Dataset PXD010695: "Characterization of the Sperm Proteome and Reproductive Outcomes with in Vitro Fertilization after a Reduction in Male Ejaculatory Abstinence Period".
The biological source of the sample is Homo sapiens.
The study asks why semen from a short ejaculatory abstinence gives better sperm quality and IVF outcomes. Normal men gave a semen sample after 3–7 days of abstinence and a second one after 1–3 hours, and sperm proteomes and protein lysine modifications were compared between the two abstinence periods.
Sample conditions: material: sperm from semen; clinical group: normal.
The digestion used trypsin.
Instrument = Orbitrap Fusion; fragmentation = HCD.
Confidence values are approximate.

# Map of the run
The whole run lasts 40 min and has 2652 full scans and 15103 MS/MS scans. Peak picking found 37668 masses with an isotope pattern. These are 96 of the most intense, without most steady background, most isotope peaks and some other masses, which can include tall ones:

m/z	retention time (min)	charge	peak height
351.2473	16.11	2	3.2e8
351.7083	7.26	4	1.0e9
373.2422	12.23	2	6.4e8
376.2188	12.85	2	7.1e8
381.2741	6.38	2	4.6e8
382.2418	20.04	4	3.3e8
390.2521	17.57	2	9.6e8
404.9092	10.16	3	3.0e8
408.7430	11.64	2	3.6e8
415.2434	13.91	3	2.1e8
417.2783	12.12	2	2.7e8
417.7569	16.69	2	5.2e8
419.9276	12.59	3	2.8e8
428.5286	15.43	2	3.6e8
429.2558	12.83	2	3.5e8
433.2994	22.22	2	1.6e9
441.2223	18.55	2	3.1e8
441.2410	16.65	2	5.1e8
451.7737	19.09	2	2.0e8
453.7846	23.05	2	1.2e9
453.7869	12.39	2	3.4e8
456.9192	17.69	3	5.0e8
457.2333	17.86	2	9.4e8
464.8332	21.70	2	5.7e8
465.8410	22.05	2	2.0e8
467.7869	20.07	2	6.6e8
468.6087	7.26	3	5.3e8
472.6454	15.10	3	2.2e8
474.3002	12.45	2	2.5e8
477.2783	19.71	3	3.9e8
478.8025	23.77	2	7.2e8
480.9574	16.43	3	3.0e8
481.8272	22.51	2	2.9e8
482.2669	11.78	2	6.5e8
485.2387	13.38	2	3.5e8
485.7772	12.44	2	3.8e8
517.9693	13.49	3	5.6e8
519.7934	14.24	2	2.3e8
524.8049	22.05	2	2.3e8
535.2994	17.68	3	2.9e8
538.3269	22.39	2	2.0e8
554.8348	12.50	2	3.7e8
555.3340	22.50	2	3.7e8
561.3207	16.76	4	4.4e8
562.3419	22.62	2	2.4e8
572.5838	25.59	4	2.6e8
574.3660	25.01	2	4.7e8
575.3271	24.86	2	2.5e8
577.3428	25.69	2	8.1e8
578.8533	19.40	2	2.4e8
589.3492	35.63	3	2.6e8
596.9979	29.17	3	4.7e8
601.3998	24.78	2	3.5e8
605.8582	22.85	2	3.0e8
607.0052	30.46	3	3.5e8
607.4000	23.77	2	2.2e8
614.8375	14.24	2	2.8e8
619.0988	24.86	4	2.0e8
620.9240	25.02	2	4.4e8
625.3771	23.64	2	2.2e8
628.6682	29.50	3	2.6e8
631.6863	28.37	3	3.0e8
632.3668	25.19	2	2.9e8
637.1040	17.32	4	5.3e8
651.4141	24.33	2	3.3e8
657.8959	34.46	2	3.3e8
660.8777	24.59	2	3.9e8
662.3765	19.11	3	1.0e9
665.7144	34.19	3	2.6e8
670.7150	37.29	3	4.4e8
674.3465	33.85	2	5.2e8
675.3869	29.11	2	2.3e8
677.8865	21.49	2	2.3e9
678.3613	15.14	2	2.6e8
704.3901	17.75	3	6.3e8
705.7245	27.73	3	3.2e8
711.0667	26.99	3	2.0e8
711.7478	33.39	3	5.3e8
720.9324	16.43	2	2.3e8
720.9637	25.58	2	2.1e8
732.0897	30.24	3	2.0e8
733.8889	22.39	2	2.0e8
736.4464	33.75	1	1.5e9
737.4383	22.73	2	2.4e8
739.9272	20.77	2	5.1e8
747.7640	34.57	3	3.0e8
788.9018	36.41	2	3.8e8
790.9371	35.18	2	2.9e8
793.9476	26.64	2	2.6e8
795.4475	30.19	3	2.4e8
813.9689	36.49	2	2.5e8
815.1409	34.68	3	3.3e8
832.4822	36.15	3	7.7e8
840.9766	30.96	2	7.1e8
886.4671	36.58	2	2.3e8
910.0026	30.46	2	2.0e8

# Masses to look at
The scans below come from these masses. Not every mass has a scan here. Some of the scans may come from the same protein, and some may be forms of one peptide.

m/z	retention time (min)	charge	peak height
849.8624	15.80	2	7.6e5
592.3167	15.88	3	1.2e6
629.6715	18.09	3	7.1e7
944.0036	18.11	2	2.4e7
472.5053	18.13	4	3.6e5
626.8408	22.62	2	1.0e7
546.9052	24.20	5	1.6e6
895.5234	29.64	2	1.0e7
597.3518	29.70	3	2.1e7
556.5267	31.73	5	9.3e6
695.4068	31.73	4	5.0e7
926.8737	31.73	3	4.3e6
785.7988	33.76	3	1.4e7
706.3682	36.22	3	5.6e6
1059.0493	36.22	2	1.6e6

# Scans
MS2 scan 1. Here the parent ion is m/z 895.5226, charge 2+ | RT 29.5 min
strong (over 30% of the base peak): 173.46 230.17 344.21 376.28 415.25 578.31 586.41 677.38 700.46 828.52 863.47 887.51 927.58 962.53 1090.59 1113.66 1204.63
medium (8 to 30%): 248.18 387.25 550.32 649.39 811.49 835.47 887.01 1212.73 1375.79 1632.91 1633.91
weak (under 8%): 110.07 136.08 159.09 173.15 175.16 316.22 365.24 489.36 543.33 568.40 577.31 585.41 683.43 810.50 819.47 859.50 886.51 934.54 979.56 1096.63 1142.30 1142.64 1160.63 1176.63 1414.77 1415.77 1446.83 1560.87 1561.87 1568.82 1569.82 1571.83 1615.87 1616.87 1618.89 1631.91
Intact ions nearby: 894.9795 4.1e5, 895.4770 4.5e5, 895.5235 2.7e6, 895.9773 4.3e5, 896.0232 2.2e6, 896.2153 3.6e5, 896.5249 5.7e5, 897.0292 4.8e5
Likeliest peptide: (tmt)-NAYVWVQNPLK(tmt) - 99%
Protein: Epididymal secretory protein E3-beta (EDDM3B, P56851)
Ion assignments: 376.28 y1 | 489.36 y2 | 586.41 y3 | 700.46 y4 | 828.52 y5 | 927.58 y6 | 1113.66 y7 | 1212.73 y8 | 1375.79 y9 | 1446.83 y10 | 344.21 b1 | 415.25 b2 | 578.31 b3 | 677.38 b4 | 863.47 b5 | 962.53 b6 | 1090.59 b7 | 1204.63 b8 | 1414.77 b10 | 568.40 y3-H2O | 683.43 y4-NH3 | 811.49 y5-NH3 | 1096.63 y7-NH3 | 316.22 a1 | 387.25 a2 | 550.32 a3 | 649.39 a4 | 835.47 a5 | 934.54 a6 | 1176.63 a8 | 886.51 parent-H2O^2 | 887.01 parent-NH3^2 | 136.08 imm(Y) | 159.09 imm(W) | 230.17 whole tag | 887.51 parent-NH3^2+i | 1415.77 b10+i

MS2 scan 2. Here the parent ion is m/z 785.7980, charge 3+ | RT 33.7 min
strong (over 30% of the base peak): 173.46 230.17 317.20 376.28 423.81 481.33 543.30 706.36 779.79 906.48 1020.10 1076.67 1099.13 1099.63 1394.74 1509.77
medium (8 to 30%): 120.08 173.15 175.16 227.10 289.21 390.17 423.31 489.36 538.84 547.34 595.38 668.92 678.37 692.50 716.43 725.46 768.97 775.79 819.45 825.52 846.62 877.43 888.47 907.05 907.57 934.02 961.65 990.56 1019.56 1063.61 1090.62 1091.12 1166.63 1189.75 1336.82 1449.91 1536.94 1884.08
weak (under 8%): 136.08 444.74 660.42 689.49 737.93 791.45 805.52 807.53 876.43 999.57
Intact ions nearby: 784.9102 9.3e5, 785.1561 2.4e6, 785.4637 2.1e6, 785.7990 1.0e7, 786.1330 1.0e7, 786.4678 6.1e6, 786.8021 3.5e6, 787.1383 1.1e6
Likeliest peptide: (tmt)-SPEYLSLFIDDK(tmt)LK(tmt) - 99%
Protein: Cullin-3 (CUL3, Q13618)
Ion assignments: 376.28 y1 | 489.36 y2 | 846.62 y3 | 423.81 y3^2 | 961.65 y4 | 481.33 y4^2 | 1076.67 y5 | 538.84 y5^2 | 1189.75 y6 | 595.38 y6^2 | 1336.82 y7 | 668.92 y7^2 | 1449.91 y8 | 725.46 y8^2 | 1536.94 y9 | 768.97 y9^2 | 825.52 y10^2 | 907.05 y11^2 | 1020.10 y13^2 | 317.20 b1 | 543.30 b3 | 706.36 b4 | 819.45 b5 | 906.48 b6 | 1019.56 b7 | 1166.63 b8 | 1394.74 b10 | 1509.77 b11 | 934.02 b12^2 | 990.56 b13^2 | 888.47 b6-H2O | 289.21 a1 | 678.37 a4 | 791.45 a5 | 779.79 parent-H2O^3 | 227.10 internal PE | 390.17 internal PEY | 120.08 imm(F) | 136.08 imm(Y) | 230.17 whole tag

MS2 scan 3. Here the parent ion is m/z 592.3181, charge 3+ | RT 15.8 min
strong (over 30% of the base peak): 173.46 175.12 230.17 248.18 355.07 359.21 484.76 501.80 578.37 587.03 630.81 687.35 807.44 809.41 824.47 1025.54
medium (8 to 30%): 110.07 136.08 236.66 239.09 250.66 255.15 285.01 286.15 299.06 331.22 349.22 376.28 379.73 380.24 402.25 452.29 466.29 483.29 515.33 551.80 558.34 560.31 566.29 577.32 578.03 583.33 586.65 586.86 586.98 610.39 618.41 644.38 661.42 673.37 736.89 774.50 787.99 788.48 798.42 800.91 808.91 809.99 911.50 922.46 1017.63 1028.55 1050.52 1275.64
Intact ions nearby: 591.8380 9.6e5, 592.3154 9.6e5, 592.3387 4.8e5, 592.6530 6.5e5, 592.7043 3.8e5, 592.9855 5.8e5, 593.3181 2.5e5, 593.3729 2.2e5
Likeliest peptide: (tmt)-RNPQQDYELVQR - 99%
Protein: Mitogen-activated protein kinase kinase kinase kinase 5 (MAP4K5, Q9Y4K4)
Ion assignments: 175.12 y1 | 402.25 y3 | 515.33 y4 | 644.38 y5 | 807.44 y6 | 922.46 y7 | 1050.52 y8 | 1275.64 y10 | 250.66 b2^2 | 484.76 b6^2 | 566.29 b7^2 | 630.81 b8^2 | 687.35 b9^2 | 736.89 b10^2 | 800.91 b11^2 | 286.15 y2-NH3 | 483.29 b2-NH3 | 586.65 parent-NH3^3 | 136.08 imm(Y) | 230.17 whole tag | 586.98 parent-NH3^3+i

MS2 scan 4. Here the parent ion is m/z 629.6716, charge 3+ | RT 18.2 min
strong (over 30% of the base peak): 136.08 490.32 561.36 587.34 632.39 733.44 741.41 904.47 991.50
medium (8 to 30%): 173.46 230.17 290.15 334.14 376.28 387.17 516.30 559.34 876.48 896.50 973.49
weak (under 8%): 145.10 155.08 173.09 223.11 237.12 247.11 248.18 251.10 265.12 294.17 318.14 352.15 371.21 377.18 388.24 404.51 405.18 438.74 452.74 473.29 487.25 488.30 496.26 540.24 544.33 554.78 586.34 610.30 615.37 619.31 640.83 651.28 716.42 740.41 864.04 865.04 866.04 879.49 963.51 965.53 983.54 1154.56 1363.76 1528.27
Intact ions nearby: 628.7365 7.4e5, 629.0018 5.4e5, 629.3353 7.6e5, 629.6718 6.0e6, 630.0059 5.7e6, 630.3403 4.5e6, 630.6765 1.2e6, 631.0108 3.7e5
Likeliest peptide: (tmt)-TGQAPGYSYTAANK(tmt) - 99%
Protein: Cytochrome c (CYCS, P99999)
Ion assignments: 376.28 y1 | 490.32 y2 | 561.36 y3 | 632.39 y4 | 733.44 y5 | 896.50 y6 | 983.54 y7 | 388.24 b2 | 516.30 b3 | 587.34 b4 | 741.41 b6 | 904.47 b7 | 991.50 b8 | 1154.56 b9 | 473.29 y2-NH3 | 544.33 y3-NH3 | 615.37 y4-NH3 | 716.42 y5-NH3 | 965.53 y7-H2O | 973.49 b8-H2O | 488.30 a3 | 559.34 a4 | 876.48 a7 | 963.51 a8 | 145.10 internal TA-CO | 155.08 internal PG | 173.09 internal TA | 223.11 internal YS-CO | 237.12 internal YT-CO | 247.11 internal YT-H2O | 251.10 internal YS | 265.12 internal YT | 318.14 internal PGY | 334.14 internal SYT-H2O | 352.15 internal SYT | 405.18 internal PGYS | 136.08 imm(Y) | 230.17 whole tag

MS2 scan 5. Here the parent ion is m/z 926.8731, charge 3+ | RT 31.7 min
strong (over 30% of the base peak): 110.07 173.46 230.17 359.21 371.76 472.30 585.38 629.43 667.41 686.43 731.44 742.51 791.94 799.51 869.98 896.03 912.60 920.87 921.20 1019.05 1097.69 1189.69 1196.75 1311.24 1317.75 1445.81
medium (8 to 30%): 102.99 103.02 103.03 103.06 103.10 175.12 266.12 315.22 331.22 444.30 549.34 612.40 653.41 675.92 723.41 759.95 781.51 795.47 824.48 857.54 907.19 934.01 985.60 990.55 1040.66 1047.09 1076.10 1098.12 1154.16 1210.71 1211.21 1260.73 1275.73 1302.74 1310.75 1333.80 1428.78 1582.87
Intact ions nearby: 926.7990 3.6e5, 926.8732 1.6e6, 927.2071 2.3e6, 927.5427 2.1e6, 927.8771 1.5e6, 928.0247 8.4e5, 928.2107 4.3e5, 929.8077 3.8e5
Likeliest peptide: (tmt)-EILTLLQGVHQGAGFQDIPK(tmt)R - 99%
Protein: Translin (TSN, Q15631)
Ion assignments: 175.12 y1 | 629.43 y3 | 315.22 y3^2 | 742.51 y4 | 371.76 y4^2 | 857.54 y5 | 985.60 y6 | 1189.69 y8 | 1260.73 y9 | 1317.75 y10 | 1445.81 y11 | 723.41 y11^2 | 1582.87 y12 | 791.94 y12^2 | 869.98 y14^2 | 934.01 y15^2 | 990.55 y16^2 | 1047.09 y17^2 | 1154.16 y19^2 | 1210.71 y20^2 | 359.21 b1 | 472.30 b2 | 585.38 b3 | 686.43 b4 | 799.51 b5 | 912.60 b6 | 1040.66 b7 | 1196.75 b9 | 1333.80 b10 | 667.41 b10^2 | 731.44 b11^2 | 759.95 b12^2 | 795.47 b13^2 | 1019.05 b17^2 | 612.40 y3-NH3 | 1428.78 y11-NH3 | 781.51 b5-H2O | 331.22 a1 | 444.30 a2 | 920.87 parent-H2O^3 | 921.20 parent-NH3^3 | 266.12 internal HQ | 110.07 imm(H) | 230.17 whole tag | 1211.21 y20^2+i

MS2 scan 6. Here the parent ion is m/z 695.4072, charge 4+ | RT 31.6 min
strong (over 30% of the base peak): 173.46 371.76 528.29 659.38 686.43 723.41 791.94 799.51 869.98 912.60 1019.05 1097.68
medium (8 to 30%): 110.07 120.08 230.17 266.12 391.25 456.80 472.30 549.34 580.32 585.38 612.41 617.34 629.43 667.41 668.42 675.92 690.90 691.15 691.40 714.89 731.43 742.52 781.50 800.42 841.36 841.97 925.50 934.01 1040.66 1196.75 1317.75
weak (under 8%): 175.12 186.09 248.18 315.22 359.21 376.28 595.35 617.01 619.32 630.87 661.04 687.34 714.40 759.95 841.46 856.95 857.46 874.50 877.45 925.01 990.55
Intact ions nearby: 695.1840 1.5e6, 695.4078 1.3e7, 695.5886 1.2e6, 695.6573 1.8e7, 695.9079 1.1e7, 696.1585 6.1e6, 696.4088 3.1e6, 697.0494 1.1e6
Same neutral mass as scan 5, in a different charge state and at about the same time. Shared peaks include that scan's y4, y4^2, y10, y11^2, y12^2, y14^2, y15^2 and y16^2.
Likeliest peptide: (tmt)-EILTLLQGVHQGAGFQDIPK(tmt)R - 99%
Protein: Translin (TSN, Q15631)
Ion assignments: 175.12 y1 | 629.43 y3 | 315.22 y3^2 | 742.52 y4 | 371.76 y4^2 | 595.35 y8^2 | 630.87 y9^2 | 1317.75 y10 | 659.38 y10^2 | 723.41 y11^2 | 791.94 y12^2 | 528.29 y12^3 | 869.98 y14^2 | 580.32 y14^3 | 934.01 y15^2 | 990.55 y16^2 | 359.21 b1 | 472.30 b2 | 585.38 b3 | 686.43 b4 | 799.51 b5 | 912.60 b6 | 1040.66 b7 | 1097.68 b8 | 1196.75 b9 | 667.41 b10^2 | 731.43 b11^2 | 759.95 b12^2 | 1019.05 b17^2 | 612.41 y3-NH3 | 714.40 y11-H2O^2 | 714.89 y11-NH3^2 | 925.01 y15-H2O^2 | 925.50 y15-NH3^2 | 668.42 b4-H2O | 781.50 b5-H2O | 690.90 parent-H2O^4 | 691.15 parent-NH3^4 | 186.09 internal QG | 266.12 internal HQ | 110.07 imm(H) | 120.08 imm(F) | 230.17 whole tag | 691.40 parent-NH3^4+i

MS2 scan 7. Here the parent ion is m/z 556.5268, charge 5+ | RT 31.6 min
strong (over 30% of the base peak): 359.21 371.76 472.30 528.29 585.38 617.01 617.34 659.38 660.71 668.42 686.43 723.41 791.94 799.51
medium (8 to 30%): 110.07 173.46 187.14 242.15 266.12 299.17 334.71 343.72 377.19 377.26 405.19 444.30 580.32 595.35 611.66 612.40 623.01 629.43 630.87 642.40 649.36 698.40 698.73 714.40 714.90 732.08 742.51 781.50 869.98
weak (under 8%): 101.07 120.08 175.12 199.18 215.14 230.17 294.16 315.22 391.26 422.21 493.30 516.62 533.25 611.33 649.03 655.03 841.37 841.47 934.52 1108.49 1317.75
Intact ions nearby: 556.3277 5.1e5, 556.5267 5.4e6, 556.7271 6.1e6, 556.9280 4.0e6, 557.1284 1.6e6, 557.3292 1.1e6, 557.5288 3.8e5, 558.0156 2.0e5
Same neutral mass as scan 5, at another charge and at about the same time. Shared peaks include that scan's y3, y3^2, y4, y4^2, y10, y11^2, y12^2 and y14^2.
Likeliest peptide: (tmt)-EILTLLQGVHQGAGFQDIPK(tmt)R - 99%
Protein: Translin (TSN, Q15631)
Ion assignments: 175.12 y1 | 629.43 y3 | 315.22 y3^2 | 742.51 y4 | 371.76 y4^2 | 493.30 y6^2 | 595.35 y8^2 | 630.87 y9^2 | 1317.75 y10 | 659.38 y10^2 | 723.41 y11^2 | 791.94 y12^2 | 528.29 y12^3 | 841.47 y13^2 | 869.98 y14^2 | 580.32 y14^3 | 623.01 y15^3 | 660.71 y16^3 | 698.40 y17^3 | 732.08 y18^3 | 359.21 b1 | 472.30 b2 | 585.38 b3 | 686.43 b4 | 799.51 b5 | 612.40 y3-NH3 | 714.40 y11-H2O^2 | 714.90 y11-NH3^2 | 668.42 b4-H2O | 781.50 b5-H2O | 444.30 a2 | 187.14 internal LT-CO | 215.14 internal LT | 242.15 internal LQ | 266.12 internal HQ | 294.16 internal GVH | 299.17 internal LQG | 422.21 internal QGVH | 101.07 imm(Q) | 110.07 imm(H) | 120.08 imm(F) | 230.17 whole tag | 698.73 y17^3+i

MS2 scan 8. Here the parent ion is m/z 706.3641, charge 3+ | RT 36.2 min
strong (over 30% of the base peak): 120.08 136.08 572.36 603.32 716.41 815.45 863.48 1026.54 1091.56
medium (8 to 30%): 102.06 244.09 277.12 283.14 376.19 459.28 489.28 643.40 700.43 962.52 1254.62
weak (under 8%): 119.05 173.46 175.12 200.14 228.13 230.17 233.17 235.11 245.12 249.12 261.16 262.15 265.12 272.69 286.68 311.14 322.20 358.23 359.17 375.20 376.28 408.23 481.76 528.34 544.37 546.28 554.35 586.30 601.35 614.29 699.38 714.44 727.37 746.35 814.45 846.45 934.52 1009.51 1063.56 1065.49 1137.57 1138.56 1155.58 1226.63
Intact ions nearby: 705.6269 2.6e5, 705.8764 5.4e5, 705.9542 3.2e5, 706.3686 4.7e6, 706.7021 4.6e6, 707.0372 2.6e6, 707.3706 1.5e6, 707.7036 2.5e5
Likeliest peptide: (tmt)-QTIAGDFEYFLNLNSR - 99%
Protein: Cullin-3 (CUL3, Q13618)
Ion assignments: 175.12 y1 | 262.15 y2 | 376.19 y3 | 489.28 y4 | 603.32 y5 | 716.41 y6 | 863.48 y7 | 1026.54 y8 | 1155.58 y9 | 358.23 b1 | 459.28 b2 | 572.36 b3 | 643.40 b4 | 700.43 b5 | 815.45 b6 | 962.52 b7 | 1091.56 b8 | 1254.62 b9 | 245.12 y2-NH3 | 359.17 y3-NH3 | 586.30 y5-NH3 | 699.38 y6-NH3 | 846.45 y7-NH3 | 1009.51 y8-NH3 | 1137.57 y9-H2O | 1138.56 y9-NH3 | 554.35 b3-H2O | 544.37 a3 | 934.52 a7 | 1063.56 a8 | 1226.63 a9 | 200.14 internal LN-CO | 228.13 internal LN | 233.17 internal FL-CO | 244.09 internal AGD | 249.12 internal FE-CO | 261.16 internal FL | 277.12 internal FE | 283.14 internal YF-CO | 311.14 internal YF | 375.20 internal FLN | 102.06 imm(E) | 120.08 imm(F) | 136.08 imm(Y) | 230.17 whole tag

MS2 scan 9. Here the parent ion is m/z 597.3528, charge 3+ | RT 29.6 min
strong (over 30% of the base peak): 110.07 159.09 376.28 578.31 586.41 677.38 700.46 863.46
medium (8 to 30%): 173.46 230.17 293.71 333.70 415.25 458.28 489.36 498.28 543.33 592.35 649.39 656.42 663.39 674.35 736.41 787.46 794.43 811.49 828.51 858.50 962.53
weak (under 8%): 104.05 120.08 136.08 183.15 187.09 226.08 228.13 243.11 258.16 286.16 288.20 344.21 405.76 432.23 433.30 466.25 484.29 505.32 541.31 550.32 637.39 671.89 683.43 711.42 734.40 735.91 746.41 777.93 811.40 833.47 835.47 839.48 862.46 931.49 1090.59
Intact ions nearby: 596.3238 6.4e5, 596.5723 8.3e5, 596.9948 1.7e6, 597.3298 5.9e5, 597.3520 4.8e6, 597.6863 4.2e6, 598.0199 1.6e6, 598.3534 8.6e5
The same neutral mass as scan 1, at another charge and at about the same time. Recurring here: scan 1's b5, b6, b7, y1, y2, y3, y4 and y5.
Likeliest peptide: (tmt)-NAYVWVQNPLK(tmt) - 99%
Protein: Epididymal secretory protein E3-beta (EDDM3B, P56851)
Ion assignments: 376.28 y1 | 489.36 y2 | 586.41 y3 | 293.71 y3^2 | 700.46 y4 | 828.51 y5 | 344.21 b1 | 415.25 b2 | 578.31 b3 | 677.38 b4 | 863.46 b5 | 962.53 b6 | 1090.59 b7 | 683.43 y4-NH3 | 811.49 y5-NH3 | 550.32 a3 | 649.39 a4 | 835.47 a5 | 228.13 internal VQ | 243.11 internal QN | 258.16 internal VW-CO | 286.16 internal VW | 136.08 imm(Y) | 159.09 imm(W) | 230.17 whole tag
Likely interfering peptide: (tmt)-VVDLMAHMASK(tmt)E/3 at m/z 597.00, with 505.32 y2 | 543.33 b3 | 592.35 y3 | 656.42 b4 | 663.39 y4 | 787.46 b5 | 794.43 y5 | 858.50 b6 | 931.49 y6

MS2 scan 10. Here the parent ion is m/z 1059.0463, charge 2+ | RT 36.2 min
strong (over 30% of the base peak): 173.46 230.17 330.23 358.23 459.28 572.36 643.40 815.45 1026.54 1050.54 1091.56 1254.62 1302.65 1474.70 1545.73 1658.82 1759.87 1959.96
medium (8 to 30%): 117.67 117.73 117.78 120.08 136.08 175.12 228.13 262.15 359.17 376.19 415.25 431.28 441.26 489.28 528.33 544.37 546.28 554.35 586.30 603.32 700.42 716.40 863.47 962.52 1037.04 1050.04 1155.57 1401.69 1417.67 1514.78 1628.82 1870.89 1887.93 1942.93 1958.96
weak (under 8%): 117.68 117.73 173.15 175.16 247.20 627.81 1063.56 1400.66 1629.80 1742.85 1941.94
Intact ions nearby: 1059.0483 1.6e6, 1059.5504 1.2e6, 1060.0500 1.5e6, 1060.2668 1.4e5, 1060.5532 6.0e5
Same neutral mass as scan 8, in a different charge state and at about the same time. Recurring here: scan 8's y2, y3, y4, y5, y6, y7, y8 and y9.
Likeliest peptide: (tmt)-QTIAGDFEYFLNLNSR - 99%
Protein: Cullin-3 (CUL3, Q13618)
Ion assignments: 175.12 y1 | 262.15 y2 | 376.19 y3 | 489.28 y4 | 603.32 y5 | 716.40 y6 | 863.47 y7 | 1026.54 y8 | 1155.57 y9 | 1302.65 y10 | 1417.67 y11 | 1474.70 y12 | 1545.73 y13 | 1658.82 y14 | 1759.87 y15 | 358.23 b1 | 459.28 b2 | 572.36 b3 | 643.40 b4 | 700.42 b5 | 815.45 b6 | 962.52 b7 | 1091.56 b8 | 1254.62 b9 | 1401.69 b10 | 1514.78 b11 | 1628.82 b12 | 359.17 y3-NH3 | 586.30 y5-NH3 | 1742.85 y15-NH3 | 441.26 b2-H2O | 554.35 b3-H2O | 330.23 a1 | 431.28 a2 | 544.37 a3 | 1063.56 a8 | 1050.04 parent-H2O^2 | 1050.54 parent-NH3^2 | 228.13 internal LN | 120.08 imm(F) | 136.08 imm(Y) | 230.17 whole tag

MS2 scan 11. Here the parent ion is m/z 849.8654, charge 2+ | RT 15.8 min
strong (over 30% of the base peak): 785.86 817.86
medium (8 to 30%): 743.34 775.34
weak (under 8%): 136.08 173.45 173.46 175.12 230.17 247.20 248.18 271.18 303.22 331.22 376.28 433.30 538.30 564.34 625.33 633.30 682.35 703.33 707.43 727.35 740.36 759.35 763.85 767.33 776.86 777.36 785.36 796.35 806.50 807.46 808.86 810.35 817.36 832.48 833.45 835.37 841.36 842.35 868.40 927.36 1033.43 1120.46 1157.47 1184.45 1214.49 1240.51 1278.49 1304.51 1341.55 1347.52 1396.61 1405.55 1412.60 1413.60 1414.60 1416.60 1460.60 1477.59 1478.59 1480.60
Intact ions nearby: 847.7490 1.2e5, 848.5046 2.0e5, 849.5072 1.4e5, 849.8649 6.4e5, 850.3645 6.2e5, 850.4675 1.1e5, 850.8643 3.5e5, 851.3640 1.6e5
Likeliest peptide: (tmt)-TM(ox)C(cam)EC(cam)M(ox)SSYLR - 90%
Protein: Cullin-3 (CUL3, Q13618)
Ion assignments: 175.12 y1 | 538.30 y4 | 625.33 y5 | 331.22 b1 | 767.33 b4 | 927.36 b5 | 271.18 y2-NH3 | 868.40 y7-CH4SO | 1157.47 y9-CH4SO | 1304.51 y10-CH4SO | 703.33 b4-CH4SO | 1184.45 b8-CH4SO | 1347.52 b9-CH4SO | 1460.60 b10-CH4SO | 303.22 a1 | 817.86 parent-CH4SO^2 | 841.36 parent-NH3^2 | 136.08 imm(Y) | 230.17 whole tag

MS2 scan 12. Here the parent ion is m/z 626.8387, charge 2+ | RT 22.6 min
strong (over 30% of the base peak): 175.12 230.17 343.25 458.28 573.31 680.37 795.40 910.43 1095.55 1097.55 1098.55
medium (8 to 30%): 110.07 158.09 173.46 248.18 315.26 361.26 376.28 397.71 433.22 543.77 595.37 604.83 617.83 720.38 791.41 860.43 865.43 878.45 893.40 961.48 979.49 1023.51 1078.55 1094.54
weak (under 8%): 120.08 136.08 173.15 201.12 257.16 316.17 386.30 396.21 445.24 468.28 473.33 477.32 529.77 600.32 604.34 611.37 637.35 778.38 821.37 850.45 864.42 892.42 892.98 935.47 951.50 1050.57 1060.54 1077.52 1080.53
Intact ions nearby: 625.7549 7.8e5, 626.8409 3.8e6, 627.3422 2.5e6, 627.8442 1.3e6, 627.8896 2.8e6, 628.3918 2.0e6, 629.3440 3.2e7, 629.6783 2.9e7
Likeliest peptide: (tmt)-LN(deam)DFASTVR - 99%
Protein: Cytochrome c oxidase subunit 5A, mitochondrial (COX5A, P20674)
Ion assignments: 175.12 y1 | 680.37 y6 | 795.40 y7 | 910.43 y8 | 343.25 b1 | 458.28 b2 | 573.31 b3 | 720.38 b4 | 791.41 b5 | 878.45 b6 | 979.49 b7 | 158.09 y1-NH3 | 257.16 y2-NH3 | 445.24 y4-NH3 | 778.38 y7-NH3 | 892.42 y8-H2O | 893.40 y8-NH3 | 860.43 b6-H2O | 961.48 b7-H2O | 1060.54 b8-H2O | 315.26 a1 | 850.45 a6 | 951.50 a7 | 617.83 parent-H2O^2 | 201.12 internal TV | 120.08 imm(F) | 230.17 whole tag

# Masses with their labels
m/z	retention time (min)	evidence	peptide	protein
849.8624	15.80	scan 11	(tmt)-TM(ox)C(cam)EC(cam)M(ox)SSYLR	CUL3
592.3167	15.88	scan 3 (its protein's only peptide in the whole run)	(tmt)-RNPQQDYELVQR	MAP4K5 (rests on one peptide)
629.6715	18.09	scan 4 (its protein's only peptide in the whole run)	(tmt)-TGQAPGYSYTAANK(tmt)	CYCS (rests on one peptide)
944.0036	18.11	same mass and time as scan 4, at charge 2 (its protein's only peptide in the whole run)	(tmt)-TGQAPGYSYTAANK(tmt)	CYCS (rests on one peptide)
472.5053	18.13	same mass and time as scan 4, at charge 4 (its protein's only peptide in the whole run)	(tmt)-TGQAPGYSYTAANK(tmt)	CYCS (rests on one peptide)
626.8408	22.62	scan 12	(tmt)-LN(deam)DFASTVR	COX5A
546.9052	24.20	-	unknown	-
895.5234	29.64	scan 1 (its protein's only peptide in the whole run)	(tmt)-NAYVWVQNPLK(tmt)	EDDM3B (rests on one peptide)
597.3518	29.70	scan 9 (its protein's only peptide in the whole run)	(tmt)-NAYVWVQNPLK(tmt)	EDDM3B (rests on one peptide)
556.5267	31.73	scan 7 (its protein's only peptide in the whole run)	(tmt)-EILTLLQGVHQGAGFQDIPK(tmt)R	TSN (rests on one peptide)
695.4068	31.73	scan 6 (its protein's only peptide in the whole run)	(tmt)-EILTLLQGVHQGAGFQDIPK(tmt)R	TSN (rests on one peptide)
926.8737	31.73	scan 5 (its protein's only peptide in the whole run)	(tmt)-EILTLLQGVHQGAGFQDIPK(tmt)R	TSN (rests on one peptide)
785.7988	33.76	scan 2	(tmt)-SPEYLSLFIDDK(tmt)LK(tmt)	CUL3
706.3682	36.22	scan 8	(tmt)-QTIAGDFEYFLNLNSR	CUL3
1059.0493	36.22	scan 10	(tmt)-QTIAGDFEYFLNLNSR	CUL3

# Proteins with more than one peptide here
- Scans 2, 8, 10 and 11: 3 peptides of Cullin-3 (CUL3, Q13618). These scans cover residues 312-322 and 368-397 of its 768 residues.